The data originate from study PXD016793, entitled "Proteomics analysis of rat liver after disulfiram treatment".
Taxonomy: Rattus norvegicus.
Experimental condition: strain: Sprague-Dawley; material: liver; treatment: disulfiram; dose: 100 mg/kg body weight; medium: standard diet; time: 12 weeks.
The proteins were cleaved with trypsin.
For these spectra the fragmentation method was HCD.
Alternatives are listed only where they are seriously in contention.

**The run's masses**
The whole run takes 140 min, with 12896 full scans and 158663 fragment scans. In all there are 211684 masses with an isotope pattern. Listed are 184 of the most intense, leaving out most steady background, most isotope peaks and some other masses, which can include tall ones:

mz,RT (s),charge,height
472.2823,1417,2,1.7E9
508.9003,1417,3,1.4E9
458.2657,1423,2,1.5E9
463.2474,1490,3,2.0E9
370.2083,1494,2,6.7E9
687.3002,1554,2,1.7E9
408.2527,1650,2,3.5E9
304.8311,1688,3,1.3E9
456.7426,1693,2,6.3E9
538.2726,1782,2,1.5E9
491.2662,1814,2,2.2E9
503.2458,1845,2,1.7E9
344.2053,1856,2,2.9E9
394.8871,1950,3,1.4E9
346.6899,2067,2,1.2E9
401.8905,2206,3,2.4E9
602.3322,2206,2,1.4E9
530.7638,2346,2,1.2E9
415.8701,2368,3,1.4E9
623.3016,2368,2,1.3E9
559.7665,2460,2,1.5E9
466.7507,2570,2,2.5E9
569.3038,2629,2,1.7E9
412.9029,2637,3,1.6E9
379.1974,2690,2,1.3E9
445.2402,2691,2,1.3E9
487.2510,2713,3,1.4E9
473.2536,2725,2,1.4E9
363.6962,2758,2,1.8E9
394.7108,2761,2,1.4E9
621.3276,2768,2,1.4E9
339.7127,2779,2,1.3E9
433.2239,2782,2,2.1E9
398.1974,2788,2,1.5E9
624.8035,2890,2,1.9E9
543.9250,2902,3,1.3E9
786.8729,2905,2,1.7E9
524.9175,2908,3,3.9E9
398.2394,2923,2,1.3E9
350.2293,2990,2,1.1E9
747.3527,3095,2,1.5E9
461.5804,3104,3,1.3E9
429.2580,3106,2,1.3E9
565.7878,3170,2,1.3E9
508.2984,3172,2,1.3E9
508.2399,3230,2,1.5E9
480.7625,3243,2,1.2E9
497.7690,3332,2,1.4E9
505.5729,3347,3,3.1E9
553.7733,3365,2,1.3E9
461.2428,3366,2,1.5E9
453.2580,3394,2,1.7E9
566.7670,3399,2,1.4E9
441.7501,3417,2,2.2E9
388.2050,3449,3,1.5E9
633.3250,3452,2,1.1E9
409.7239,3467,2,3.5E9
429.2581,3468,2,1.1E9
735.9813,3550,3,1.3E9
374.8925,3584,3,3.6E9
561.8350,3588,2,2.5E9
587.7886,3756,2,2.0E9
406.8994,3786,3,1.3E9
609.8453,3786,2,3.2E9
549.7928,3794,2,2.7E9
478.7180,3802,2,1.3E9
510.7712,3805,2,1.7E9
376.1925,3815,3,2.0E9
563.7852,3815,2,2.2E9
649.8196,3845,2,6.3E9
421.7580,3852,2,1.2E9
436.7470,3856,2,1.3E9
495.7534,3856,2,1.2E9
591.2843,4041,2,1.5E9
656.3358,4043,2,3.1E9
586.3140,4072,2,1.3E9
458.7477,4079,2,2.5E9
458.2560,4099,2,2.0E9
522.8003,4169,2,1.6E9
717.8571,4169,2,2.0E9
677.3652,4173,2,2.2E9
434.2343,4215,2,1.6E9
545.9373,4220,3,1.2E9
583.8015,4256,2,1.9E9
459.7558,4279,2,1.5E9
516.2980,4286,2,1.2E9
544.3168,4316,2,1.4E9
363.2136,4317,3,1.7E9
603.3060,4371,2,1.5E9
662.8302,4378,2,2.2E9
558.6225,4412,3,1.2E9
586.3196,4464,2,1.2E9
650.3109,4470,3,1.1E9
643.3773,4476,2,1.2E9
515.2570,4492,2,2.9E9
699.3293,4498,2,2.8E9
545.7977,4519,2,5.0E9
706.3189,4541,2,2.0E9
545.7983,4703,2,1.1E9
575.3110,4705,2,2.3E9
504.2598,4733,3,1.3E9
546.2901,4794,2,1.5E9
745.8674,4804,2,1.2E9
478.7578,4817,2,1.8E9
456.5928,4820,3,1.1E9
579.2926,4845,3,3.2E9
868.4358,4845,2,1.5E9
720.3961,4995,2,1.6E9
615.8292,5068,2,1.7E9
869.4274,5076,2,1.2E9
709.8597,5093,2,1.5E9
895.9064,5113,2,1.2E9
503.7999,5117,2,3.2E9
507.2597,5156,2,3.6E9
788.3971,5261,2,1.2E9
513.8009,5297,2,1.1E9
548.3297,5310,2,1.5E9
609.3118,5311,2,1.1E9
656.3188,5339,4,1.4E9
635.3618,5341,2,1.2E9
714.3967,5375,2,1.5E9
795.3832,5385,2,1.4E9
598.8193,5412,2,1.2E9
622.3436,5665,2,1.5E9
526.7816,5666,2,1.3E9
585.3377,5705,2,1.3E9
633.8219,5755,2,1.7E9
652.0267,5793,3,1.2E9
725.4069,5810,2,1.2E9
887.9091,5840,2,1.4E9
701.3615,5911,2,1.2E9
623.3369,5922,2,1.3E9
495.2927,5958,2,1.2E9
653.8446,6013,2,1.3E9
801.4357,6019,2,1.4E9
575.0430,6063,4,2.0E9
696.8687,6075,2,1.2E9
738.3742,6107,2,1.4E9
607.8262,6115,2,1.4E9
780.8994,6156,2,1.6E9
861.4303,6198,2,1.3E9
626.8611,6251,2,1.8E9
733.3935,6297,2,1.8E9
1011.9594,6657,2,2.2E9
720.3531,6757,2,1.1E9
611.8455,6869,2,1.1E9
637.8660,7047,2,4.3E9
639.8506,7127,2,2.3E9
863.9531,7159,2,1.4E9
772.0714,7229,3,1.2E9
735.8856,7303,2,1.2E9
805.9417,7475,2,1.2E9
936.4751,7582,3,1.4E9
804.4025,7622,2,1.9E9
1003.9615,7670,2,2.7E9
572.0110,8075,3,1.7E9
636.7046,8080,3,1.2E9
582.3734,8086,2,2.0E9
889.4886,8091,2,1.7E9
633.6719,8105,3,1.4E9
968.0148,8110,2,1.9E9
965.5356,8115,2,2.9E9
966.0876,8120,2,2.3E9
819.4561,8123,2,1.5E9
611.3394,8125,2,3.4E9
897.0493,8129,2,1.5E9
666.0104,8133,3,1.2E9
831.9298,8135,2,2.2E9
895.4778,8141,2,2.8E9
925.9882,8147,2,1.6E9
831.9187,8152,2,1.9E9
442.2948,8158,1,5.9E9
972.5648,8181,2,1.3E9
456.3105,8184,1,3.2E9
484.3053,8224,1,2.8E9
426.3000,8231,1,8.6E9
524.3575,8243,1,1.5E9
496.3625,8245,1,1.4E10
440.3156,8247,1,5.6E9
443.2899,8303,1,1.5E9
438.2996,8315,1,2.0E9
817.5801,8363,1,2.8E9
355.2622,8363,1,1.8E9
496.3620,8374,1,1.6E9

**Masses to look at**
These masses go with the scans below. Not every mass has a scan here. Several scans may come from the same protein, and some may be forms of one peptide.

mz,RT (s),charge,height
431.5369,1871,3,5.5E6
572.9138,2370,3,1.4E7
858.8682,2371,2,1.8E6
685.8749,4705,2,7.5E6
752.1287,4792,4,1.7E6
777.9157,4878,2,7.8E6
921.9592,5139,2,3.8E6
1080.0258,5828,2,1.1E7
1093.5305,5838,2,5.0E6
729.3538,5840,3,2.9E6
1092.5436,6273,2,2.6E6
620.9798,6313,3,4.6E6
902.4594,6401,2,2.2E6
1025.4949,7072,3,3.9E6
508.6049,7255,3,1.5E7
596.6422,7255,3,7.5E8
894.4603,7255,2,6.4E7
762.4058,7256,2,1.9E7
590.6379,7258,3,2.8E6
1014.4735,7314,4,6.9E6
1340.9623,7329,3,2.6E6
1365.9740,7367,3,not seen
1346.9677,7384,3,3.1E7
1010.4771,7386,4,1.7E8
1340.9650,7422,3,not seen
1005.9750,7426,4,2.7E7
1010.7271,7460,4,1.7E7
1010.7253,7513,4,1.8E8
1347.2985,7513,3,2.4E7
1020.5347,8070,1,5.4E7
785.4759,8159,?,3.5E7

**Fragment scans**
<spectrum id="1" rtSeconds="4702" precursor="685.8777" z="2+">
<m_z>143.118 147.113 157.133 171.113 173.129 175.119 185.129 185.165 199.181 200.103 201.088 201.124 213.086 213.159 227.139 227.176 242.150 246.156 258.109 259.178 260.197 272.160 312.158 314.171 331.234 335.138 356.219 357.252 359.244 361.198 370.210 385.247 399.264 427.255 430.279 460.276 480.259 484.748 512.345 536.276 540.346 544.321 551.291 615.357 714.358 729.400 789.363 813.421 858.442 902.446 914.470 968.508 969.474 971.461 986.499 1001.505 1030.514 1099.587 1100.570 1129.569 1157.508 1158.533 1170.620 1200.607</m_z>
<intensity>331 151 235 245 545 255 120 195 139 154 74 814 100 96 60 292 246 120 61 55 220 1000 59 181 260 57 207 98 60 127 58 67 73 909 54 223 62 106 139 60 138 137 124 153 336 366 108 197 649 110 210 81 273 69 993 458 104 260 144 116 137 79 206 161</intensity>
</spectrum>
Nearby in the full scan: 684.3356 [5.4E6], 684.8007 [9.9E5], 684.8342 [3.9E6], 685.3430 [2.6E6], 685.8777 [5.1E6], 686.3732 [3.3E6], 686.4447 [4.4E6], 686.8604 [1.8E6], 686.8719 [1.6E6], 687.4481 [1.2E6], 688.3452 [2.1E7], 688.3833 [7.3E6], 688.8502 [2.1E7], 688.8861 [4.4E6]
First choice: SLAIQENANALAR [90%]
Fragment ions: y1 at 175.12 | y2 at 246.16 | y3 at 359.24 | y4 at 430.28 | y5 at 544.32 | y6 at 615.36 | y7 at 729.40 | y8 at 858.44 | y9 at 986.50 | y10 at 1099.59 | y11 at 1170.62 | b2 at 201.12 | b3 at 272.16 | b4 at 385.25 | y9-NH3 at 969.47 | y9-H2O^2 at 484.75 | a2 at 173.13 | a4 at 357.25 | internal LA-CO at 157.13 | internal LA at 185.13 | internal IQ at 242.15 | internal QE at 258.11 | internal ANAL at 370.21

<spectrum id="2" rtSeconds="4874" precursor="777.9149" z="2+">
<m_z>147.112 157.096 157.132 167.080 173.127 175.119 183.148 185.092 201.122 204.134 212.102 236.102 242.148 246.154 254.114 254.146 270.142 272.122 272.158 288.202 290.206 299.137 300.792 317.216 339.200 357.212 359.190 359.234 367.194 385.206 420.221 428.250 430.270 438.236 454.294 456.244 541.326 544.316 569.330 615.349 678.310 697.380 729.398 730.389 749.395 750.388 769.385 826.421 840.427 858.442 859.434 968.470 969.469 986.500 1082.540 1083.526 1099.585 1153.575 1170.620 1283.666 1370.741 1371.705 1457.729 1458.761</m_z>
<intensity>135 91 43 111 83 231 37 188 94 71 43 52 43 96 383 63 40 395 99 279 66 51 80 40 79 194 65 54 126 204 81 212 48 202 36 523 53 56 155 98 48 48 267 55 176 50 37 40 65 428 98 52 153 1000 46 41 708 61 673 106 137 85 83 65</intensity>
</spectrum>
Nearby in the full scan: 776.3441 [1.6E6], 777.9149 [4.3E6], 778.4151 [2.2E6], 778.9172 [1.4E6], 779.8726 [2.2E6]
Against scan 1, this peptide measures about 184.07 Da heavier. Shared peaks include scan 1's y4, y5, y6, y7, y8, y9, y10 and y11. Shifted by that mass: that scan's b2 to 385.21 (b4 here), b3 to 456.24 (b5 here), b4 to 569.33 (b6 here).
First choice: PSSLAIQENANALAR [99%]
Fragment ions: y1 at 175.12 | y2 at 246.15 | y3 at 359.23 | y4 at 430.27 | y5 at 544.32 | y6 at 615.35 | y7 at 729.40 | y8 at 858.44 | y9 at 986.50 | y10 at 1099.59 | y11 at 1170.62 | y13 at 1370.74 | b2 at 185.09 | b3 at 272.12 | b4 at 385.21 | b5 at 456.24 | b6 at 569.33 | b7 at 697.38 | b8 at 826.42 | y8-H2O at 840.43 | y9-NH3 at 969.47 | y10-NH3 at 1082.54 | y11-NH3 at 1153.58 | b2-H2O at 167.08 | b3-H2O at 254.11 | b4-H2O at 367.19 | b5-H2O at 438.24 | a2 at 157.10 | a4 at 357.21 | a5 at 428.25 | internal SL-CO at 173.13 | internal SL at 201.12 | internal IQ at 242.15 | internal SLA at 272.16 | internal SSLA at 359.19

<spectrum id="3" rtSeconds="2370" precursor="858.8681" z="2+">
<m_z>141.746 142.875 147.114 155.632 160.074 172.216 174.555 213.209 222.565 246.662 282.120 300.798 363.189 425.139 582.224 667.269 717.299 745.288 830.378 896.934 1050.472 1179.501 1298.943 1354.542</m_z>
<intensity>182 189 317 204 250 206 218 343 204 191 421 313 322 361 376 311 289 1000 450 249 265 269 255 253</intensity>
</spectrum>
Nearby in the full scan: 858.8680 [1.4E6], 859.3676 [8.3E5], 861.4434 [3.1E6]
First choice: GDHDLEHC(cam)QYVSEK [90%]
Fragment ions: y1 at 147.11 | y3 at 363.19 | y8 at 1050.47 | y9 at 1179.50 | b4 at 425.14 | b6 at 667.27 | b11 at 1354.54 | a3 at 282.12

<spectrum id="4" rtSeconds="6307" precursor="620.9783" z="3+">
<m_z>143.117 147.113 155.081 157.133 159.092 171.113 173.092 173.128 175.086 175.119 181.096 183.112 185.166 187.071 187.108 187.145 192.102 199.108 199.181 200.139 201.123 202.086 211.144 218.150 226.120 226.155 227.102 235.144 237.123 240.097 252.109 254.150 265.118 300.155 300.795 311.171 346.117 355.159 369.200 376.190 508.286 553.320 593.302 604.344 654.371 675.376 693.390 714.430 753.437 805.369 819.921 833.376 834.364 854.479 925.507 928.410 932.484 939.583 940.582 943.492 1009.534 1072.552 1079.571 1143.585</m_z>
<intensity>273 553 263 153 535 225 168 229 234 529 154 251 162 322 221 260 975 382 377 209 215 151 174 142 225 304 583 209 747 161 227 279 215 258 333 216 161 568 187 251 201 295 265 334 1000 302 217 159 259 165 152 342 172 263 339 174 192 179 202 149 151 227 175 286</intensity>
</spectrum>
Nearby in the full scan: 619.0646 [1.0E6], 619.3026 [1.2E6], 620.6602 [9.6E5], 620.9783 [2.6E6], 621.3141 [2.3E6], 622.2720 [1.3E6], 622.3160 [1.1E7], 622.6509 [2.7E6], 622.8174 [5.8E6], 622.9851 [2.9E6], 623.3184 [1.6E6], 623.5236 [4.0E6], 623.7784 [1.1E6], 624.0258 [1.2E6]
First choice: YTPEQVAM(ox)ATVTALH(cam)R [90%]
Fragment ions: y1 at 175.12 | y2 at 369.20 | y4 at 553.32 | y5 at 654.37 | y6 at 753.44 | y7 at 854.48 | y8 at 925.51 | y9 at 1072.55 | y10 at 1143.59 | b2 at 265.12 | a2 at 237.12 | internal PEQ at 355.16

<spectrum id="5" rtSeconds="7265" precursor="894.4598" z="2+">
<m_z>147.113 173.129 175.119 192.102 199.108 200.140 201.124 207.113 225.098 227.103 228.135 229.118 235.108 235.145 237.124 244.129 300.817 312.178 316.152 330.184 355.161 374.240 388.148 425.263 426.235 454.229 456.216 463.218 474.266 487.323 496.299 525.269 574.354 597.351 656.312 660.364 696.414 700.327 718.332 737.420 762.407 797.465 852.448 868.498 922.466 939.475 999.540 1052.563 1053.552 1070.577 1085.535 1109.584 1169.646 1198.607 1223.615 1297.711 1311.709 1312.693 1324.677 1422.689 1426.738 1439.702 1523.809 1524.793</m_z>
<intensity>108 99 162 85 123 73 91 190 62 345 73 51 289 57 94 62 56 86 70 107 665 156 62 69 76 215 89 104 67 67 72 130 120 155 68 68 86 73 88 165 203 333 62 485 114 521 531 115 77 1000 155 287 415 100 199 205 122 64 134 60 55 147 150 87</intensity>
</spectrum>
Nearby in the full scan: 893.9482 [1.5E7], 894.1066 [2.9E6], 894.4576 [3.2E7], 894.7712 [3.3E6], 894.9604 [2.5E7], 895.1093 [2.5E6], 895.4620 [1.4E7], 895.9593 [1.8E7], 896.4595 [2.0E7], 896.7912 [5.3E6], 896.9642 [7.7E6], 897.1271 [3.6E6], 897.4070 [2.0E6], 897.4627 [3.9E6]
Relative to scan 4, the neutral mass is about 73.01 Da lighter. The peaks in common include scan 4's y1. Shifted by that mass: scan 4's y9 to 999.54, y10 to 1070.58.
First choice: YTPEQVAMATVTALHR [99%]
Fragment ions: y1 at 175.12 | y2 at 312.18 | y3 at 425.26 | y4 at 496.30 | y5 at 597.35 | y6 at 696.41 | y7 at 797.47 | y8 at 868.50 | y9 at 999.54 | y10 at 1070.58 | y11 at 1169.65 | y12 at 1297.71 | y13 at 1426.74 | y14 at 1523.81 | y14^2 at 762.41 | b6 at 718.33 | y8-NH3^2 at 426.24 | y10-H2O at 1052.56 | y10-NH3 at 1053.55 | b6-H2O at 700.33 | a2 at 237.12 | internal TV-CO at 173.13 | internal TP at 199.11 | internal QV-CO at 200.14 | internal TV at 201.12 | internal PE at 227.10 | internal QV at 228.14 | internal PEQ at 355.16 | internal PEQV at 454.23 | internal PEQVA at 525.27 | internal PEQVAM at 656.31
Probable co-eluting peptide: YVSHFETDGPHVLLYFDSVPTTR, charge 3, m/z 894.11; its peaks: y4 at 474.27 | y6 at 660.36 | y8 at 922.47 | y10 at 1198.61

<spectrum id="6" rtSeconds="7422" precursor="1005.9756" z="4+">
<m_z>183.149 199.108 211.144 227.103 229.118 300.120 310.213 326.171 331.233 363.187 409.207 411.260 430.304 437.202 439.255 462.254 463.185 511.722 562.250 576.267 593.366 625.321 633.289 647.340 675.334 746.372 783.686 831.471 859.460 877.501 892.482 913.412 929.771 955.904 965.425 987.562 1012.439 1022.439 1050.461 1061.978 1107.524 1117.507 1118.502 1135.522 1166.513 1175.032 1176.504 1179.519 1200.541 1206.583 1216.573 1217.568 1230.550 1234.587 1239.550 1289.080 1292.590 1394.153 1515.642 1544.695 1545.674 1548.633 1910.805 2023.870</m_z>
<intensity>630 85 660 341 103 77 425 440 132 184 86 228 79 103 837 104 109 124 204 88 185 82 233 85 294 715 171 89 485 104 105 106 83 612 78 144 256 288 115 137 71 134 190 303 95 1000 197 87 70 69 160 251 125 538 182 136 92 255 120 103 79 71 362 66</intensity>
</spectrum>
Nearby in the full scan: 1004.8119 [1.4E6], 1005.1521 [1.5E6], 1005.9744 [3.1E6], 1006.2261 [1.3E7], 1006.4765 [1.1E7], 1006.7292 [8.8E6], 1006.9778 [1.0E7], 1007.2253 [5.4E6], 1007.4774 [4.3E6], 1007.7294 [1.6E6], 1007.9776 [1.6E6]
First choice: YASIC(cam)QQNGLVPIVEPEVLPD(-h2o)GDHDLEHC(cam)QYVSEK [35%] or YASIC(cam)QQNGLVPIVEPEVLPDGD(-h2o)HDLEHC(cam)QYVSEK [35%] or YASIC(cam)QQNGLVPIVEPEVLPDGDHD(-h2o)LEHC(cam)QYVSEK [15%]
Fragment ions for the first candidate: y3 at 363.19 | y4 at 462.25 | y5 at 625.32 | y7 at 913.41 | y8 at 1050.46 | y9 at 1179.52 | y10 at 1292.59 | y12 at 1544.70 | y16 at 1910.81 | y16^2 at 955.90 | y17 at 2023.87 | y17^2 at 1012.44 | y18^2 at 1061.98 | y20^2 at 1175.03 | y20^3 at 783.69 | y21^2 at 1239.55 | y22^2 at 1289.08 | y24^2 at 1394.15 | y24^3 at 929.77 | b8 at 965.43 | b9 at 1022.44 | b10 at 1135.52 | b11 at 1234.59 | y20-NH3^2 at 1166.51 | y21-H2O^2 at 1230.55 | b10-H2O at 1117.51 | b10-NH3 at 1118.50 | b11-H2O at 1216.57 | b11-NH3 at 1217.57 | a10 at 1107.52 | internal PI-CO at 183.15 | internal EP-CO at 199.11 | internal PI at 211.14 | internal EP at 227.10 | internal VE at 229.12 | internal LVP at 310.21 | internal VEP at 326.17 | internal PIVE at 439.26

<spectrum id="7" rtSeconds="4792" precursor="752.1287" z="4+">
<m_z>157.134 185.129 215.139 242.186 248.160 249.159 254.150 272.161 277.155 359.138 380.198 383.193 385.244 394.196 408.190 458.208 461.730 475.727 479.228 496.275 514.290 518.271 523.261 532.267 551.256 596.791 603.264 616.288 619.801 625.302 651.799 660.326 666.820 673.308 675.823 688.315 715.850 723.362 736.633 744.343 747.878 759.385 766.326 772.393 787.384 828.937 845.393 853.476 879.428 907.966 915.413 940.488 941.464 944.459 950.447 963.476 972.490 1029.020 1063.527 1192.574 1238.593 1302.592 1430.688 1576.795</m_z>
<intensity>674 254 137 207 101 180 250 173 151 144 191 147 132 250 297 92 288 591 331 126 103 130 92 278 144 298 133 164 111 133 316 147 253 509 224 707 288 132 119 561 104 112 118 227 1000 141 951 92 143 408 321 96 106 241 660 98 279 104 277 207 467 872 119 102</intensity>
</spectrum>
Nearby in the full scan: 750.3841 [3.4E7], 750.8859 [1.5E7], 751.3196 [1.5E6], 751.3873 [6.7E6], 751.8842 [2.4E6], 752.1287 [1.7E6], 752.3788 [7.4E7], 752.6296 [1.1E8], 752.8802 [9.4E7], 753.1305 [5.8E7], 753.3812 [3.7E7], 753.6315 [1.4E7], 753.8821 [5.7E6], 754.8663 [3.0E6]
First choice: ALNDHHVYLEGTLLKPN(deam)MLTAGHAC(cam)TK [85%] or ALNDHHVYLEGTLLKPNMLTAGHAC(cam)TK isolated at M+1 [5%]
Fragment ions for the first candidate: y2 at 248.16 | y3 at 408.19 | y4 at 479.23 | y5 at 616.29 | y6 at 673.31 | y7 at 744.34 | y8 at 845.39 | b2 at 185.13 | b5 at 551.26 | b6 at 688.32 | b7 at 787.38 | b7^2 at 394.20 | b8 at 950.45 | b8^2 at 475.73 | b9 at 1063.53 | b9^2 at 532.27 | b10 at 1192.57 | b10^2 at 596.79 | b11^2 at 625.30 | b12^2 at 675.82 | y18-NH3^2 at 963.48 | b9-H2O^2 at 523.26 | b12-H2O^2 at 666.82 | b13-H2O^2 at 723.36 | a2 at 157.13 | a7 at 759.39 | p-NH3^4 at 747.88 | internal TL at 215.14 | internal LK at 242.19 | internal YL-CO at 249.16 | internal GTL-H2O at 254.15 | internal GTL at 272.16 | internal YL at 277.16 | internal GTLL at 385.24

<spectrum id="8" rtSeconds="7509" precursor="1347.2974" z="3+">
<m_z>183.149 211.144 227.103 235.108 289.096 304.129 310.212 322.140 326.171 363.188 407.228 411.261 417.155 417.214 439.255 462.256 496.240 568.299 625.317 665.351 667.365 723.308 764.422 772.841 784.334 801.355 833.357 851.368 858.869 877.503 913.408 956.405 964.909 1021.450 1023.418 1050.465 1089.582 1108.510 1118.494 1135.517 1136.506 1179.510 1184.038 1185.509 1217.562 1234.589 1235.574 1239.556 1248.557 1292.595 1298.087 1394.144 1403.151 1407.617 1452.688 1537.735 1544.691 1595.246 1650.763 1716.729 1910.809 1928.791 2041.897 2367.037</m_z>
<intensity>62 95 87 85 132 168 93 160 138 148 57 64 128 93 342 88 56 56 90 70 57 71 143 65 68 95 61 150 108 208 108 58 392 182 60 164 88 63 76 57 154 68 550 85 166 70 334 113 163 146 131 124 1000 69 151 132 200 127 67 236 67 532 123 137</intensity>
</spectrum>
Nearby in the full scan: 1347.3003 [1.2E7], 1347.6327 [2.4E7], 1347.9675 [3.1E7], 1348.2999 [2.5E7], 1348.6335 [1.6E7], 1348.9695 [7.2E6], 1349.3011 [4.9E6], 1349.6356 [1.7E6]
Against scan 3, the neutral mass is about 2323.15 Da heavier. Recurring here: that scan's y3, y8 and y9.
First choice: YASIC(cam)QQN(deam)GLVPIVEPEVLPDGDHDLEHC(cam)QYVSEK [98%]
Fragment ions: y3 at 363.19 | y4 at 462.26 | y5 at 625.32 | y7 at 913.41 | y8 at 1050.47 | y9 at 1179.51 | y10 at 1292.60 | y11 at 1407.62 | y12 at 1544.69 | y12^2 at 772.84 | y14 at 1716.73 | y14^2 at 858.87 | y16 at 1928.79 | y16^2 at 964.91 | y17 at 2041.90 | y17^2 at 1021.45 | y19^2 at 1135.52 | y20 at 2367.04 | y20^2 at 1184.04 | y21^2 at 1248.56 | y22^2 at 1298.09 | y24^2 at 1403.15 | y25^2 at 1452.69 | y27^2 at 1537.74 | y28^2 at 1595.25 | b2 at 235.11 | b3 at 322.14 | b6 at 723.31 | b7 at 851.37 | b9 at 1023.42 | b10 at 1136.51 | b11 at 1235.57 | y16-H2O at 1910.81 | y16-NH3^2 at 956.41 | y21-H2O^2 at 1239.56 | y24-H2O^2 at 1394.14 | y29-NH3^2 at 1650.76 | b3-H2O at 304.13 | b4-H2O at 417.21 | b7-H2O at 833.36 | b10-H2O at 1118.49 | b11-H2O at 1217.56 | a10 at 1108.51 | internal PI-CO at 183.15 | internal PI at 211.14 | internal EP at 227.10 | internal C(cam)Q at 289.10 | internal LVP at 310.21 | internal VEP at 326.17 | internal C(cam)QQ at 417.16 | internal PIVE at 439.26 | internal PIVEPE at 665.35

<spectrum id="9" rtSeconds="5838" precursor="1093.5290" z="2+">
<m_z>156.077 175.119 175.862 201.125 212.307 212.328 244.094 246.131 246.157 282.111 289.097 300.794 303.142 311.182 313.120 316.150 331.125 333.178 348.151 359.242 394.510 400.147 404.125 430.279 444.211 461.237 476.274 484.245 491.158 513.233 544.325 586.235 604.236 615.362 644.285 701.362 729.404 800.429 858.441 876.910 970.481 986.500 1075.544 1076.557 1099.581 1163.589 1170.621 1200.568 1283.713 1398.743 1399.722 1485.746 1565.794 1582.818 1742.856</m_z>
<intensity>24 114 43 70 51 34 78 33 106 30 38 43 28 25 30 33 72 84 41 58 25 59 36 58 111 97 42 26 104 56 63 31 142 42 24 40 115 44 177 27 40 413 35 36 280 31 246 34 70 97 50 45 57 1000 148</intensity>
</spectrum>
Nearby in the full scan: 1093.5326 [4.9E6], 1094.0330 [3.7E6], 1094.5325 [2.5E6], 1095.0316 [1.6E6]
Against scan 2, the neutral mass is about 631.23 Da heavier. Recurring here: that scan's y4, y5, y6, y7, y8, y9, y10 and y11. Moved by the same mass: scan 2's b6 to 1200.57 (b11 here).
First choice: ISDQC(cam)PSS(fo)LAIQENANALAR [85%]
Fragment ions: y1 at 175.12 | y2 at 246.16 | y3 at 359.24 | y4 at 430.28 | y5 at 544.33 | y6 at 615.36 | y7 at 729.40 | y8 at 858.44 | y9 at 986.50 | y10 at 1099.58 | y11 at 1170.62 | y12 at 1283.71 | y13 at 1398.74 | y14 at 1485.75 | y15 at 1582.82 | y16 at 1742.86 | b2 at 201.13 | b3 at 316.15 | b4 at 444.21 | b5 at 604.24 | b11 at 1200.57 | y15-NH3 at 1565.79 | b5-H2O at 586.24 | internal DQ at 244.09 | internal QC(cam) at 289.10 | internal SDQ at 331.13 | internal DQC(cam) at 404.13 | internal PSS(fo)LA at 484.25 | internal SDQC(cam) at 491.16

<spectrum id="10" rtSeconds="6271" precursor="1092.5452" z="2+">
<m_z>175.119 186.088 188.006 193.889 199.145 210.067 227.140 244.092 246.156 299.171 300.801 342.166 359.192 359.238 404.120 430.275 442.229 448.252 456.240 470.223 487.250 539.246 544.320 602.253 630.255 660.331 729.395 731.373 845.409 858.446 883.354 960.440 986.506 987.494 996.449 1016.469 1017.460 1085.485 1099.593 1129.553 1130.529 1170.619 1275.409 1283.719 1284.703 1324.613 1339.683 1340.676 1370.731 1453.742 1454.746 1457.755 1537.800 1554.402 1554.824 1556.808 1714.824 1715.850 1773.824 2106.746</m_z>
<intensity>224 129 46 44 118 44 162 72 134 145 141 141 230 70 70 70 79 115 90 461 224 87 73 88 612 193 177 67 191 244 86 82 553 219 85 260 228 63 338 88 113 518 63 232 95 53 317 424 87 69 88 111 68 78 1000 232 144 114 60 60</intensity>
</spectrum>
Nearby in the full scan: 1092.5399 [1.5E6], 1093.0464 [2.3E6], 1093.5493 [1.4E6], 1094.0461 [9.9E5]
Relative to scan 9, the neutral mass is about 1.97 Da lighter. The peaks in common include scan 9's y4, y5, y7, y8, y9, y10, y11 and y12.
First choice: (+26)-ISDQC(cam)PSSLAIQENANALAR [90%]
Fragment ions: y1 at 175.12 | y2 at 246.16 | y3 at 359.24 | y4 at 430.28 | y5 at 544.32 | y7 at 729.40 | y8 at 858.45 | y9 at 986.51 | y10 at 1099.59 | y11 at 1170.62 | y12 at 1283.72 | y13 at 1370.73 | y14 at 1457.76 | y15 at 1554.82 | y16 at 1714.82 | b2 at 227.14 | b3 at 342.17 | b4 at 470.22 | b5 at 630.26 | b10 at 1085.49 | y15-NH3 at 1537.80 | b8-H2O at 883.35 | b9-H2O at 996.45 | a2 at 199.15 | a4 at 442.23 | internal NA at 186.09 | internal DQ at 244.09 | internal NAL at 299.17 | internal SSLA at 359.19 | internal DQC(cam) at 404.12

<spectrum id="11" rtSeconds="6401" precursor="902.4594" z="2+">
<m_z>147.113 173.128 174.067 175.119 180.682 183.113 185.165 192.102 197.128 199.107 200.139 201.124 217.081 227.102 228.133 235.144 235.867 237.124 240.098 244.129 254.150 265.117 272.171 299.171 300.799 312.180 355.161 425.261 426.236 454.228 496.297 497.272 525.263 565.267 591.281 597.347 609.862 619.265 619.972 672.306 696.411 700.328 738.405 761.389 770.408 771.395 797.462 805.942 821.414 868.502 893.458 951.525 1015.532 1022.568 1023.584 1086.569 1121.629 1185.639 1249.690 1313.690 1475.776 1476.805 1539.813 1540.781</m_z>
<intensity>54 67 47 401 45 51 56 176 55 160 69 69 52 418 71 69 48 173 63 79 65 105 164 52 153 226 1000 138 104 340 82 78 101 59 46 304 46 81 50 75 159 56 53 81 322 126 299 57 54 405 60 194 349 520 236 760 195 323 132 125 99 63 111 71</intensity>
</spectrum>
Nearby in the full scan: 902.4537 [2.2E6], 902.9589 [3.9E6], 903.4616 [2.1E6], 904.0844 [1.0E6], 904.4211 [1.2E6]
Against scan 4, this peptide measures about 57.01 Da lighter. Recurring here: scan 4's b2 and y1. Shifted by that mass: scan 4's y6 to 696.41, y7 to 797.46, y8 to 868.50, y9 to 1015.53, y10 to 1086.57.
First choice: YTPEQVAM(ox)ATVTALHR [99%]
Fragment ions: y1 at 175.12 | y2 at 312.18 | y3 at 425.26 | y4 at 496.30 | y5 at 597.35 | y6 at 696.41 | y7 at 797.46 | y8 at 868.50 | y9 at 1015.53 | y10 at 1086.57 | y11 at 1185.64 | y12 at 1313.69 | y14^2 at 770.41 | b2 at 265.12 | b5 at 619.27 | y8-NH3^2 at 426.24 | y10-CH4SO at 1022.57 | y12-CH4SO at 1249.69 | y14-CH4SO^2 at 738.41 | y14-H2O^2 at 761.39 | b6-H2O at 700.33 | a2 at 237.12 | p-H2O^2 at 893.46 | internal TV-CO at 173.13 | internal TV-H2O at 183.11 | internal TP at 199.11 | internal QV-CO at 200.14 | internal TV at 201.12 | internal PE at 227.10 | internal QV at 228.13 | internal QVA at 299.17 | internal PEQ at 355.16 | internal PEQV at 454.23 | internal PEQVA at 525.26

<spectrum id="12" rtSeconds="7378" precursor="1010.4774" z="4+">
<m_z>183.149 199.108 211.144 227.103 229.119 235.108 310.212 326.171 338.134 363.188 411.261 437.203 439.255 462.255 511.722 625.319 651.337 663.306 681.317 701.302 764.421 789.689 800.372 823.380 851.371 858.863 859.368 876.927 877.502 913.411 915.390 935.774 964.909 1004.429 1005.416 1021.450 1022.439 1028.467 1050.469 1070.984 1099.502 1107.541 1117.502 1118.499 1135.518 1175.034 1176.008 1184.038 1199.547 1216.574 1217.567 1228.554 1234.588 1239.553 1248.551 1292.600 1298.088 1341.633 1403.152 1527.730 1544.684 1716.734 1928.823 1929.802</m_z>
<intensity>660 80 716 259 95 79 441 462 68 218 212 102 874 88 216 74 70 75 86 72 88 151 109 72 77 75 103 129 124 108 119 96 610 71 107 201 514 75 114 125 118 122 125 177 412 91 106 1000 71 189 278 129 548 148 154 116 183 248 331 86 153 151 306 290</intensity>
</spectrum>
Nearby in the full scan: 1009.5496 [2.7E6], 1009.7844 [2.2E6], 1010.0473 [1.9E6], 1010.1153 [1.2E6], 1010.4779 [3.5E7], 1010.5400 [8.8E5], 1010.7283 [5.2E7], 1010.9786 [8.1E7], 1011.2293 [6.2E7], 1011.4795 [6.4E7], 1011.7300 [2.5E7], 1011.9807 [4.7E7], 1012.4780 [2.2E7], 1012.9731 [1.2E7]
Relative to scan 8, the neutral mass is about 0.99 Da lighter. The peaks in common include that scan's y14^2, y16, y16^2, y17^2, y20^2, y21^2, y22^2 and y24^2. Shifted by that mass: that scan's b9 to 1022.44, b10 to 1135.52, b11 to 1234.59.
First choice: YASIC(cam)QQNGLVPIVEPEVLPDGDHDLEHC(cam)QYVSEK [99%]
Fragment ions: y3 at 363.19 | y4 at 462.26 | y5 at 625.32 | y7 at 913.41 | y8 at 1050.47 | y10 at 1292.60 | y12 at 1544.68 | y14 at 1716.73 | y14^2 at 858.86 | y16 at 1928.82 | y16^2 at 964.91 | y17^2 at 1021.45 | y18^2 at 1070.98 | y20^2 at 1184.04 | y20^3 at 789.69 | y21^2 at 1248.55 | y22^2 at 1298.09 | y24^2 at 1403.15 | y24^3 at 935.77 | b2 at 235.11 | b7 at 851.37 | b9 at 1022.44 | b10 at 1135.52 | b11 at 1234.59 | y20-H2O^2 at 1175.03 | y21-H2O^2 at 1239.55 | b9-H2O at 1004.43 | b9-NH3 at 1005.42 | b10-H2O at 1117.50 | b10-NH3 at 1118.50 | b11-H2O at 1216.57 | b11-NH3 at 1217.57 | a7 at 823.38 | internal PI-CO at 183.15 | internal EP-CO at 199.11 | internal PI at 211.14 | internal EP at 227.10 | internal VE at 229.12 | internal LVP at 310.21 | internal VEP at 326.17 | internal PIVE at 439.26 | internal PEVLPD at 651.34 | y14^2+i at 859.37

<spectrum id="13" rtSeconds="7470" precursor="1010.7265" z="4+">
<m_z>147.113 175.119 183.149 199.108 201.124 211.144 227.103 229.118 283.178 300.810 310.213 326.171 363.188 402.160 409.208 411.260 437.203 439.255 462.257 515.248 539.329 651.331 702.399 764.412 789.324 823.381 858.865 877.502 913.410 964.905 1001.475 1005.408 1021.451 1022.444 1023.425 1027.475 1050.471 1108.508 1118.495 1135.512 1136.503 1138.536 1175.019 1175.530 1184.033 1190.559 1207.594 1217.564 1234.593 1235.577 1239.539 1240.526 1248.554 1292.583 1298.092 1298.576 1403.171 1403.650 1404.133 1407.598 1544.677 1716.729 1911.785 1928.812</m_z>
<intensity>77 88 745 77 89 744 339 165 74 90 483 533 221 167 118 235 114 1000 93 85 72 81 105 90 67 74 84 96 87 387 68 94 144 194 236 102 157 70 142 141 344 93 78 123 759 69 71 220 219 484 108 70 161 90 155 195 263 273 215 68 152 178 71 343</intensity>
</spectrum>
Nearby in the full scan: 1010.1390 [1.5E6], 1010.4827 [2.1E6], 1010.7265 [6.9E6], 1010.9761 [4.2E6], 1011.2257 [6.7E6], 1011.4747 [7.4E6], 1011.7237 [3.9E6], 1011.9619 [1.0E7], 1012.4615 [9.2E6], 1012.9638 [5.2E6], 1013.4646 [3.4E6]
Same neutral mass as scan 8, at another charge. The peaks in common include scan 8's y16, y16^2, y17^2, y19^2, y20^2, y21^2, y22^2 and y24^2.
First choice: YASIC(cam)QQN(deam)GLVPIVEPEVLPDGDHDLEHC(cam)QYVSEK [60%] or YASIC(cam)QQNGLVPIVEPEVLPDGDHDLEHC(cam)QYVSEK isolated at M+1 [30%]
Fragment ions for the first candidate: y1 at 147.11 | y3 at 363.19 | y4 at 462.26 | y7 at 913.41 | y8 at 1050.47 | y10 at 1292.58 | y12 at 1544.68 | y14 at 1716.73 | y14^2 at 858.87 | y16 at 1928.81 | y16^2 at 964.91 | y17^2 at 1021.45 | y19^2 at 1135.51 | y20^2 at 1184.03 | y21^2 at 1248.55 | y22^2 at 1298.09 | y24^2 at 1403.17 | b9 at 1023.43 | b10 at 1136.50 | b11 at 1235.58 | b34^3 at 1298.58 | y16-NH3 at 1911.79 | y20-H2O^2 at 1175.02 | y20-NH3^2 at 1175.53 | y21-H2O^2 at 1239.54 | b9-H2O at 1005.41 | b10-H2O at 1118.50 | b11-H2O at 1217.56 | a10 at 1108.51 | internal PI-CO at 183.15 | internal EP-CO at 199.11 | internal SI at 201.12 | internal PI at 211.14 | internal EP at 227.10 | internal VE at 229.12 | internal LVP at 310.21 | internal VEP at 326.17 | internal PIVE at 439.26

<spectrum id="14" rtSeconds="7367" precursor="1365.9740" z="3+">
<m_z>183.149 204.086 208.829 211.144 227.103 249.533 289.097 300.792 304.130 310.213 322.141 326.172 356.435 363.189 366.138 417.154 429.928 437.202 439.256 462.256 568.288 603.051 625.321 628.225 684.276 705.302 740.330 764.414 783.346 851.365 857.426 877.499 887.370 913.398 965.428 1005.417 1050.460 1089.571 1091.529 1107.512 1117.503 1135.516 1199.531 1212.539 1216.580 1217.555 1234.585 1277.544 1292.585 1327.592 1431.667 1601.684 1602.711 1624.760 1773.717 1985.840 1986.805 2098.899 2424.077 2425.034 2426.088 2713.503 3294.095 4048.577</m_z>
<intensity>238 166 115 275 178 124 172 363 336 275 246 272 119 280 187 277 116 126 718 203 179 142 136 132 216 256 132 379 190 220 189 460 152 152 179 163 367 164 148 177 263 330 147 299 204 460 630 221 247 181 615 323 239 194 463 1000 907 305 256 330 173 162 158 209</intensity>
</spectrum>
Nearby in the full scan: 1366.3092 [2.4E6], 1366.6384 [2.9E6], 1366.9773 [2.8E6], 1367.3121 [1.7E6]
First choice: YASIC(cam)QQNGLVPIVEPEVLPDGDH(cam)DLEHC(cam)QYVSEK [35%]
Fragment ions: y3 at 363.19 | y4 at 462.26 | y5 at 625.32 | y7 at 913.40 | y8 at 1050.46 | y10 at 1292.59 | y12 at 1601.68 | y14 at 1773.72 | y14^2 at 887.37 | y16 at 1985.84 | y17 at 2098.90 | y20 at 2424.08 | y20^2 at 1212.54 | y24^2 at 1431.67 | b3 at 322.14 | b7 at 851.37 | b8 at 965.43 | b10 at 1135.52 | b11 at 1234.59 | b3-H2O at 304.13 | b6-H2O at 705.30 | b9-NH3 at 1005.42 | b10-H2O at 1117.50 | b11-H2O at 1216.58 | b11-NH3 at 1217.56 | internal PI-CO at 183.15 | internal PI at 211.14 | internal EP at 227.10 | internal C(cam)Q at 289.10 | internal LVP at 310.21 | internal VEP at 326.17 | internal C(cam)QQ at 417.15 | internal PIVE at 439.26

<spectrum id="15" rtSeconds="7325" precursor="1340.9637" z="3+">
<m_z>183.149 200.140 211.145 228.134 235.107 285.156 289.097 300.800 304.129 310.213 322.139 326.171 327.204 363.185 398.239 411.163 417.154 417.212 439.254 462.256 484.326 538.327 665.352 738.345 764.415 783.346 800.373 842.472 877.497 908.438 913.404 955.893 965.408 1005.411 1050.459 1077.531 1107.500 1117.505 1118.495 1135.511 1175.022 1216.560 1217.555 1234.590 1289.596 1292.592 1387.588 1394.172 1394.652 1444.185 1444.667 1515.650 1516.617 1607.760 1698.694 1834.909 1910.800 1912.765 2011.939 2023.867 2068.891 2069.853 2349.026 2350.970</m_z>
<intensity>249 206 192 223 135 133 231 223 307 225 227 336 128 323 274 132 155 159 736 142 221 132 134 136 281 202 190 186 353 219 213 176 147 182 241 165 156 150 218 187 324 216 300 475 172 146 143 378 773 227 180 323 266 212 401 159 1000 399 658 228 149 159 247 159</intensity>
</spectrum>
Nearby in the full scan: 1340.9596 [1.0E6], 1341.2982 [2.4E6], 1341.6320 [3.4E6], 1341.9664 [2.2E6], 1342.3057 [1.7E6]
First choice: YASIC(cam)QQNGLVPIVEPEVLPDGD(-h2o)HDLEHC(cam)QYVSEK [15%] or YASIC(cam)QQNGLVPIVEPEVLPDGDHD(-h2o)LEHC(cam)QYVSEK [15%]
Fragment ions for the first candidate: y3 at 363.19 | y4 at 462.26 | y7 at 913.40 | y8 at 1050.46 | y10 at 1292.59 | y14 at 1698.69 | y16 at 1910.80 | y16^2 at 955.89 | y17 at 2023.87 | y20 at 2349.03 | y20^2 at 1175.02 | b2 at 235.11 | b3 at 322.14 | b8 at 965.41 | b10 at 1135.51 | b11 at 1234.59 | b3-H2O at 304.13 | b4-H2O at 417.21 | b9-NH3 at 1005.41 | b10-H2O at 1117.51 | b10-NH3 at 1118.50 | b11-H2O at 1216.56 | b11-NH3 at 1217.56 | internal NGL at 285.16 | internal LVP at 310.21 | internal VEP at 326.17 | internal C(cam)QQ at 417.15 | internal PIVE at 439.25 | internal PIVEPE at 665.35

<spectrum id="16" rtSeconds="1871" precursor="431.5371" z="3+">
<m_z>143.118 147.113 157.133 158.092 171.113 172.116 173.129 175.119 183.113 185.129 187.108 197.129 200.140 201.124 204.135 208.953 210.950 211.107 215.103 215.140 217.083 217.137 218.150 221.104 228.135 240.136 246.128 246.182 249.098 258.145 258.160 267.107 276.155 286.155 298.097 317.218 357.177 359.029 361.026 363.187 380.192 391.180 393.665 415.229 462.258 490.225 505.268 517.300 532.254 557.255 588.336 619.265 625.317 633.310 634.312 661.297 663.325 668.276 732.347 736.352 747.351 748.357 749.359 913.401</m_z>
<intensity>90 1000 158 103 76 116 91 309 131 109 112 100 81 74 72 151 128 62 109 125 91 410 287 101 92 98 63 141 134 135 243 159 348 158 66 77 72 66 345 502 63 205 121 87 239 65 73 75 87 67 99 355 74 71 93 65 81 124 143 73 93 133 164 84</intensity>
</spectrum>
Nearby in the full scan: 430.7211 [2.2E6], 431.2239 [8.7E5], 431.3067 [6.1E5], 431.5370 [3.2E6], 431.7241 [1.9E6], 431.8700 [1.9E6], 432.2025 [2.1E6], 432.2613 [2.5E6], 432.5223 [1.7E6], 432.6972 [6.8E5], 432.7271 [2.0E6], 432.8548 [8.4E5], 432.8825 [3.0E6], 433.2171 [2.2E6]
Relative to scan 12, this peptide measures about 2746.29 Da lighter. The peaks in common include scan 12's y3, y4, y5 and y7.
First choice: LEHC(cam)QYVSEK [99%]
Fragment ions: y1 at 147.11 | y2 at 276.16 | y3 at 363.19 | y4 at 462.26 | y5 at 625.32 | y7 at 913.40 | b3 at 380.19 | b5 at 668.28 | y2-H2O at 258.15 | y6-NH3 at 736.35 | a2 at 215.14

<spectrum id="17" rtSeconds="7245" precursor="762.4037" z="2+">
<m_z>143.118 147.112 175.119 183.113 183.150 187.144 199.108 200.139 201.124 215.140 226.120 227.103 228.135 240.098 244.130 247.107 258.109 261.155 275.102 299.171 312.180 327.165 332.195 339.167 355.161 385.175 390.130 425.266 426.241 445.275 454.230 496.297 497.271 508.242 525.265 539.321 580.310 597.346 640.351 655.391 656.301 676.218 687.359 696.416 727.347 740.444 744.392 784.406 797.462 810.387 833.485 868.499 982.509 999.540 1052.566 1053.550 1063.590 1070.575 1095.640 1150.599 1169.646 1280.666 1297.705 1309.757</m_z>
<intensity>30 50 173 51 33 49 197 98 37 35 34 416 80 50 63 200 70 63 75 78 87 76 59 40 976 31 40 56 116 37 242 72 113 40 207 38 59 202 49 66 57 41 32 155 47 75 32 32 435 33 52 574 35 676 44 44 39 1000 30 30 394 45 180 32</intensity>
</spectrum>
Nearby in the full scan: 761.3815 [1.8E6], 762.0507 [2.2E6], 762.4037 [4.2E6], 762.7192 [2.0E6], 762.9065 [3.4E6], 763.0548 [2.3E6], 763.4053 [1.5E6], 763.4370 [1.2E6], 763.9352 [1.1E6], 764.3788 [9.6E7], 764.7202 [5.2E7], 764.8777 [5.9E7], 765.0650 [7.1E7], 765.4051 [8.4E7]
Against scan 5, the neutral mass is about 264.11 Da lighter. The two peak together, so the shorter may have broken off the longer in the ion source. Recurring here: scan 5's y5, y6, y7, y8, y9, y10, y11 and y12. Shifted by that mass: that scan's b6 to 454.23 (b4 here).
First choice: PEQVAMATVTALHR [99%]
Fragment ions: y1 at 175.12 | y2 at 312.18 | y3 at 425.27 | y4 at 496.30 | y5 at 597.35 | y6 at 696.42 | y7 at 797.46 | y8 at 868.50 | y9 at 999.54 | y10 at 1070.58 | y11 at 1169.65 | y12 at 1297.71 | b2 at 227.10 | b3 at 355.16 | b4 at 454.23 | b5 at 525.27 | b6 at 656.30 | b7 at 727.35 | y8-NH3^2 at 426.24 | y9-NH3 at 982.51 | y10-H2O at 1052.57 | y10-NH3 at 1053.55 | y12-H2O^2 at 640.35 | b5-NH3 at 508.24 | b8-H2O at 810.39 | a2 at 199.11 | a3 at 327.17 | a5 at 497.27 | internal TV-H2O at 183.11 | internal QV-CO at 200.14 | internal TV at 201.12 | internal QV at 228.14 | internal EQ-H2O at 240.10 | internal EQ at 258.11 | internal QVA at 299.17

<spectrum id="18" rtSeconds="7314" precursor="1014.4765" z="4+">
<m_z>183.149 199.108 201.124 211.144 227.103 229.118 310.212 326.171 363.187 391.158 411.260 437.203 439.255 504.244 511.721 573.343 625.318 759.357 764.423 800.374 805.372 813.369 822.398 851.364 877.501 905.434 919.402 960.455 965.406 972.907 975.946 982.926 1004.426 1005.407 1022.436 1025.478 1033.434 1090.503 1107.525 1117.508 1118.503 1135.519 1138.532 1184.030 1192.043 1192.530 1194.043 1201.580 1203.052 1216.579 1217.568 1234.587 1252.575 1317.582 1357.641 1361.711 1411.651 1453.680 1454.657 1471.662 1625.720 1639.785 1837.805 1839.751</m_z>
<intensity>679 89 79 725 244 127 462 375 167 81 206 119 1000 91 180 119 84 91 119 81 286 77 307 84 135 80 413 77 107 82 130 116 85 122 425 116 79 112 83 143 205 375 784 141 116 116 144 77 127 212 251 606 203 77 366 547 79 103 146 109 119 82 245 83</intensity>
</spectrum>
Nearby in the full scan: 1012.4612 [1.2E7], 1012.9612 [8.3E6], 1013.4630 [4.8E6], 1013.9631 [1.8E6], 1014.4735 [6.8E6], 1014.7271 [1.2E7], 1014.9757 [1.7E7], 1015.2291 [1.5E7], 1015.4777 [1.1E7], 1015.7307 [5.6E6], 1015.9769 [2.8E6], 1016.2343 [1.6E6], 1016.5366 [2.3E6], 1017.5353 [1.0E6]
First choice: YASIC(cam)QQNGLVP(ox)IVEPEVLPDGDHDLEHC(cam)QYVSEK [15%] or YASIC(cam)QQNGLVPIVEPEVLP(ox)DGDHDLEHC(cam)QYVSEK [15%]
Fragment ions for the first candidate: y3 at 363.19 | y5 at 625.32 | y20^2 at 1184.03 | b7 at 851.36 | b8 at 965.41 | b9 at 1022.44 | b10 at 1135.52 | b11 at 1234.59 | y8-NH3 at 1033.43 | b9-H2O at 1004.43 | b9-NH3 at 1005.41 | b10-H2O at 1117.51 | b11-H2O at 1216.58 | b11-NH3 at 1217.57 | a10 at 1107.53 | internal VLP at 310.21 | internal VEP at 326.17 | internal IVEP at 439.26

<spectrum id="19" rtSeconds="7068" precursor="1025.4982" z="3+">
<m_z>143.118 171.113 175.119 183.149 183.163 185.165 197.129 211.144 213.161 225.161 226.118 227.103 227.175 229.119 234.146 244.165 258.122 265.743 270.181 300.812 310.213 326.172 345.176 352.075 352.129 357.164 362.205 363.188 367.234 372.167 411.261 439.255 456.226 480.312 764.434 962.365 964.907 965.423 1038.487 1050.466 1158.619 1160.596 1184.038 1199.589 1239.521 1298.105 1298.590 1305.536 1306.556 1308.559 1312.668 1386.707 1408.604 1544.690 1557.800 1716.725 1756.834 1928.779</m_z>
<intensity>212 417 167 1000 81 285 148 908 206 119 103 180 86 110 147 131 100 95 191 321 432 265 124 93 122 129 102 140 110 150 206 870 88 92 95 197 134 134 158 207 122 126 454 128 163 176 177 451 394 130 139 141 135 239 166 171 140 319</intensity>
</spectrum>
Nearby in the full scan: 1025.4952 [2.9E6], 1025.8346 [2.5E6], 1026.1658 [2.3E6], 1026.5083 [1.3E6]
Against scan 12, the neutral mass is about 964.41 Da lighter. Recurring here: that scan's y3, y8, y12, y14, y16^2 and y20^2. Moved by the same mass: scan 12's b10 to 171.11 (b2 here), b11 to 270.18 (b3 here).
First choice: GLVPIVEPEVLPDGDHDLEHC(cam)QYVSEK [90%]
Fragment ions: y3 at 363.19 | y8 at 1050.47 | y12 at 1544.69 | y14 at 1716.73 | y16^2 at 964.91 | y20^2 at 1184.04 | b2 at 171.11 | b3 at 270.18 | b4 at 367.23 | y3-H2O at 345.18 | a2 at 143.12 | internal LVP at 310.21 | internal VEP at 326.17 | internal PIVE at 439.26

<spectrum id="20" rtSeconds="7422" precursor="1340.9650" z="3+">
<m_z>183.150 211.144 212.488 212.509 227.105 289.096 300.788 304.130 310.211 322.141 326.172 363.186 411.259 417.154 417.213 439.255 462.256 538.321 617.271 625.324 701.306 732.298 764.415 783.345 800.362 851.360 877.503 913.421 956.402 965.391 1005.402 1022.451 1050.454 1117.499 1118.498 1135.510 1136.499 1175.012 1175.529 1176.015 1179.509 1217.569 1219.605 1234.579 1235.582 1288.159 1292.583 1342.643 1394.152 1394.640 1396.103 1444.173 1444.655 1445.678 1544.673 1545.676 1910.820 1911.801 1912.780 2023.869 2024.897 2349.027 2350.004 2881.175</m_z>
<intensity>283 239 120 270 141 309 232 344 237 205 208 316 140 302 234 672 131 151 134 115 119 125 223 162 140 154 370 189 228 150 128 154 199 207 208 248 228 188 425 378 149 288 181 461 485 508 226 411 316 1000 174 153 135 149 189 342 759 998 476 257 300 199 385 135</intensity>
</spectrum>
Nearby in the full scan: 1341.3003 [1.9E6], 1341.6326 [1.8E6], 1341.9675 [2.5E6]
First choice: YASIC(cam)QQNGLVPIVEPEVLPD(-h2o)GDHDLEHC(cam)QYVSEK [20%] or YASIC(cam)QQNGLVPIVEPEVLPDGD(-h2o)HDLEHC(cam)QYVSEK [20%]
Fragment ions for the first candidate: y3 at 363.19 | y4 at 462.26 | y5 at 625.32 | y7 at 913.42 | y8 at 1050.45 | y9 at 1179.51 | y10 at 1292.58 | y12 at 1544.67 | y16 at 1910.82 | y17 at 2023.87 | y20 at 2349.03 | y20^2 at 1175.01 | y24^2 at 1394.15 | b3 at 322.14 | b7 at 851.36 | b9 at 1022.45 | b10 at 1135.51 | b11 at 1234.58 | b3-H2O at 304.13 | b4-H2O at 417.21 | b9-NH3 at 1005.40 | b10-H2O at 1117.50 | b10-NH3 at 1118.50 | b11-NH3 at 1217.57 | internal LVP at 310.21 | internal VEP at 326.17 | internal C(cam)QQ at 417.15 | internal PIVE at 439.26 | b11+i at 1235.58 | y12+i at 1545.68

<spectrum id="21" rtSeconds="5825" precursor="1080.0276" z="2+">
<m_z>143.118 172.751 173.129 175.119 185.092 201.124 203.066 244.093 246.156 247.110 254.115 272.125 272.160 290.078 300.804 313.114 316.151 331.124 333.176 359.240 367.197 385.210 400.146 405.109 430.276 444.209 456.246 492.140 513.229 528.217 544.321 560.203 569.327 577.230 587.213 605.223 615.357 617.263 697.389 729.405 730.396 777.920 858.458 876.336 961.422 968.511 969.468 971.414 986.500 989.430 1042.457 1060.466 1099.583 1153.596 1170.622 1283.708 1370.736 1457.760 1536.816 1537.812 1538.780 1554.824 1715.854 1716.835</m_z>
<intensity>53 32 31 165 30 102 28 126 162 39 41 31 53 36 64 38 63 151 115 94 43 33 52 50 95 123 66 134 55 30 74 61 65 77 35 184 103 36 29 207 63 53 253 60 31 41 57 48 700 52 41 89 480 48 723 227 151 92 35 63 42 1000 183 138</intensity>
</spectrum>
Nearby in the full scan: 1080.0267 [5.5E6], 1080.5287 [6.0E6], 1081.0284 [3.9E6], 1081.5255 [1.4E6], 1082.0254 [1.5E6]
Against scan 10, the neutral mass is about 25.04 Da lighter. Recurring here: that scan's y7, y9, y10, y11, y12, y13, y14 and y15. Shifted by that mass: that scan's b5 to 605.22, b10 to 1060.47.
First choice: ISDQ(deam)C(cam)PSSLAIQENANALAR [99%]
Fragment ions: y1 at 175.12 | y2 at 246.16 | y3 at 359.24 | y4 at 430.28 | y5 at 544.32 | y6 at 615.36 | y7 at 729.41 | y9 at 986.50 | y10 at 1099.58 | y11 at 1170.62 | y12 at 1283.71 | y13 at 1370.74 | y14 at 1457.76 | y15 at 1554.82 | y15^2 at 777.92 | b2 at 201.12 | b3 at 316.15 | b5 at 605.22 | b8 at 876.34 | b9 at 989.43 | b10 at 1060.47 | y9-NH3 at 969.47 | y11-NH3 at 1153.60 | y15-H2O at 1536.82 | y15-NH3 at 1537.81 | b5-H2O at 587.21 | b9-H2O at 971.41 | b10-H2O at 1042.46 | a2 at 173.13 | a5 at 577.23 | internal PS at 185.09 | internal SD at 203.07 | internal EN at 244.09 | internal PSS-H2O at 254.12 | internal PSS at 272.13 | internal SLA at 272.16 | internal Q(deam)C(cam) at 290.08 | internal PSSL at 385.21 | internal DQ(deam)C(cam) at 405.11 | internal PSSLA at 456.25 | internal SDQ(deam)C(cam) at 492.14 | internal PSSLAI at 569.33

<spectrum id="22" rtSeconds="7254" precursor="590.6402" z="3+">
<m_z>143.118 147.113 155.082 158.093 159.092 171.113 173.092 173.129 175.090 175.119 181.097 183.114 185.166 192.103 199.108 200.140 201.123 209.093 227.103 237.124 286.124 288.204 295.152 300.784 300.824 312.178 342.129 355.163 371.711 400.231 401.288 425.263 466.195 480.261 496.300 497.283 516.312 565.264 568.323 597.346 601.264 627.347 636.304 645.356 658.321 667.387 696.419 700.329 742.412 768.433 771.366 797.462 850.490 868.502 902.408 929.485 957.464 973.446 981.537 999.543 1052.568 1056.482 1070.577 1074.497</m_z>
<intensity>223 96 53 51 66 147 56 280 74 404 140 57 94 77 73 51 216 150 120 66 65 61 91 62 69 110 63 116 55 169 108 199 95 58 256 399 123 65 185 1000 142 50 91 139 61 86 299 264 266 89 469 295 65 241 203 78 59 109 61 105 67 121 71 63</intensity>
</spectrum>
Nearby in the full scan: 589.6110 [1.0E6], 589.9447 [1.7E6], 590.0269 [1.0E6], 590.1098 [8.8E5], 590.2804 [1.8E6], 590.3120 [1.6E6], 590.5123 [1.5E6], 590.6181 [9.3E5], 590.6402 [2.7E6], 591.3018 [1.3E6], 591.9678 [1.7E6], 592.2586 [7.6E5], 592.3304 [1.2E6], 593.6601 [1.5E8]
Compared with scan 5, the neutral mass is about 18.01 Da lighter. Recurring here: scan 5's y3, y4, y5, y6, y7, y8, y9 and y10. Moved by the same mass: that scan's b6 to 700.33.
First choice: YT(-h2o)PEQVAMATVTALHR [55%] or YTPE(-h2o)QVAMATVTALHR [30%]
Fragment ions for the first candidate: y1 at 175.12 | y2 at 312.18 | y3 at 425.26 | y4 at 496.30 | y5 at 597.35 | y6 at 696.42 | y7 at 797.46 | y8 at 868.50 | y9 at 999.54 | y10 at 1070.58 | b5 at 601.26 | b6 at 700.33 | b7 at 771.37 | b8 at 902.41 | b9 at 973.45 | b10 at 1074.50 | y1-NH3 at 158.09 | y2-NH3 at 295.15 | y8-H2O at 850.49 | y9-H2O at 981.54 | y10-H2O at 1052.57 | b10-H2O at 1056.48 | internal VA-CO at 143.12 | internal AT-H2O at 155.08 | internal VA at 171.11 | internal AT at 173.09 | internal TV-CO at 173.13 | internal T(-h2o)P at 181.10 | internal TV-H2O at 183.11 | internal PE-CO at 199.11 | internal TV at 201.12 | internal PE-H2O at 209.09 | internal PE at 227.10 | internal PEQ at 355.16

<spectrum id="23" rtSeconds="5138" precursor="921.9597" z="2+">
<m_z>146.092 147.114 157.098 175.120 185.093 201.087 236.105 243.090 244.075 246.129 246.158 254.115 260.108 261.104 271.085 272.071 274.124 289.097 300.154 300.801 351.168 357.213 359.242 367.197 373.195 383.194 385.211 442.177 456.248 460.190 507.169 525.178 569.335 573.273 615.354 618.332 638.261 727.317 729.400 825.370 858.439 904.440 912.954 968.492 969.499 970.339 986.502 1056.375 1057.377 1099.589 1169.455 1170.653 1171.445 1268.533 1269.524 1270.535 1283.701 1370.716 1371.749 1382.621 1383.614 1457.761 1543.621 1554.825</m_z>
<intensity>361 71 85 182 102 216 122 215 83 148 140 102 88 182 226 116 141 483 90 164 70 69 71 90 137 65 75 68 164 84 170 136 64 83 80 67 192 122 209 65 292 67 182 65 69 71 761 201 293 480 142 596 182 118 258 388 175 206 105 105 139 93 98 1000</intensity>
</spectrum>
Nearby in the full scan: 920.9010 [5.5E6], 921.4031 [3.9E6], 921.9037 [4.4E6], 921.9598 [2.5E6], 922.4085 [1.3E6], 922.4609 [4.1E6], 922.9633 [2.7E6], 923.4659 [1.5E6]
Compared with scan 2, the neutral mass is about 288.09 Da heavier. Recurring here: that scan's y2, y3, y6, y7, y8, y9, y10 and y13.
First choice: QC(cam)PSSLAIQENANALAR [99%]
Fragment ions: y1 at 175.12 | y2 at 246.16 | y3 at 359.24 | y6 at 615.35 | y7 at 729.40 | y8 at 858.44 | y9 at 986.50 | y10 at 1099.59 | y12 at 1283.70 | y13 at 1370.72 | y14 at 1457.76 | y15 at 1554.83 | b2 at 289.10 | y9-H2O at 968.49 | b2-H2O at 271.09 | b2-NH3 at 272.07 | b7-NH3 at 727.32 | a2 at 261.10 | p-H2O^2 at 912.95 | internal PS-CO at 157.10 | internal PS at 185.09 | internal PSSL at 385.21 | internal PSSLA at 456.25 | y9-H2O+i at 969.50

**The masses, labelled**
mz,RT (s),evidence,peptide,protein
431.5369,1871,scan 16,LEHC(cam)QYVSEK,Aldob
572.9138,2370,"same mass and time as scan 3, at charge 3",GDHDLEHC(cam)QYVSEK,Aldob
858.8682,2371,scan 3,GDHDLEHC(cam)QYVSEK,Aldob
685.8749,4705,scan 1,SLAIQENANALAR,Aldob
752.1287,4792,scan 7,ALNDHHVYLEGTLLKPN(deam)MLTAGHAC(cam)TK,Aldob
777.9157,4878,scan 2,PSSLAIQENANALAR,Aldob
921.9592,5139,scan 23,QC(cam)PSSLAIQENANALAR,Aldob
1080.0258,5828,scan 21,ISDQ(deam)C(cam)PSSLAIQENANALAR,Aldob
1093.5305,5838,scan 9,ISDQC(cam)PSS(fo)LAIQENANALAR,Aldob
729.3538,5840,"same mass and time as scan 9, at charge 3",ISDQC(cam)PSS(fo)LAIQENANALAR,Aldob
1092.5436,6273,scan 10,(+26)-ISDQC(cam)PSSLAIQENANALAR,Aldob
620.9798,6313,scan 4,YTPEQVAM(ox)ATVTALH(cam)R,Aldob
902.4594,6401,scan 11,YTPEQVAM(ox)ATVTALHR,Aldob
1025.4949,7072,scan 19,GLVPIVEPEVLPDGDHDLEHC(cam)QYVSEK,Aldob
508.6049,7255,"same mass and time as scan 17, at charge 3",PEQVAMATVTALHR,Aldob
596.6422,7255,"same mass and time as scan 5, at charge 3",YTPEQVAMATVTALHR,Aldob
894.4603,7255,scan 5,YTPEQVAMATVTALHR,Aldob
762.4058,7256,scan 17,PEQVAMATVTALHR,Aldob
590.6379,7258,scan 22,YT(-h2o)PEQVAMATVTALHR (site uncertain),Aldob
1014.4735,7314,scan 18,YASIC(cam)QQNGLVP(ox)IVEPEVLPDGDHDLEHC(cam)QYVSEK (only a guess),"Aldob, if the peptide is right"
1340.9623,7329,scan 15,YASIC(cam)QQNGLVPIVEPEVLPDGD(-h2o)HDLEHC(cam)QYVSEK (only a guess),"Aldob, if the peptide is right"
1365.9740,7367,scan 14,YASIC(cam)QQNGLVPIVEPEVLPDGDH(cam)DLEHC(cam)QYVSEK (only a guess),"Aldob, if the peptide is right"
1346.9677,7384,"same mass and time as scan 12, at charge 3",YASIC(cam)QQNGLVPIVEPEVLPDGDHDLEHC(cam)QYVSEK,Aldob
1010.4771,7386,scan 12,YASIC(cam)QQNGLVPIVEPEVLPDGDHDLEHC(cam)QYVSEK,Aldob
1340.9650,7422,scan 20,YASIC(cam)QQNGLVPIVEPEVLPD(-h2o)GDHDLEHC(cam)QYVSEK (only a guess),"Aldob, if the peptide is right"
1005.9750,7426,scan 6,YASIC(cam)QQNGLVPIVEPEVLPD(-h2o)GDHDLEHC(cam)QYVSEK (site uncertain),Aldob
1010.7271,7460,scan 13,YASIC(cam)QQN(deam)GLVPIVEPEVLPDGDHDLEHC(cam)QYVSEK (modification uncertain),Aldob
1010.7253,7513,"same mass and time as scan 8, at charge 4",YASIC(cam)QQN(deam)GLVPIVEPEVLPDGDHDLEHC(cam)QYVSEK,Aldob
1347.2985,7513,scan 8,YASIC(cam)QQN(deam)GLVPIVEPEVLPDGDHDLEHC(cam)QYVSEK,Aldob
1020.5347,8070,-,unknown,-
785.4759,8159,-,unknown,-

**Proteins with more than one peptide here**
- Scans 1, 2, 3, 4, 5, 6, 7, 8, 9, 10, 11, 12, 13, 16, 17, 19, 21, 22 and 23: 11 peptides of Fructose-bisphosphate aldolase B (Aldob, P00884). These scans cover residues 154-208, 216-242 and 244-259 of its 364 residues. Scans 14, 15, 18 and 20 may belong here too.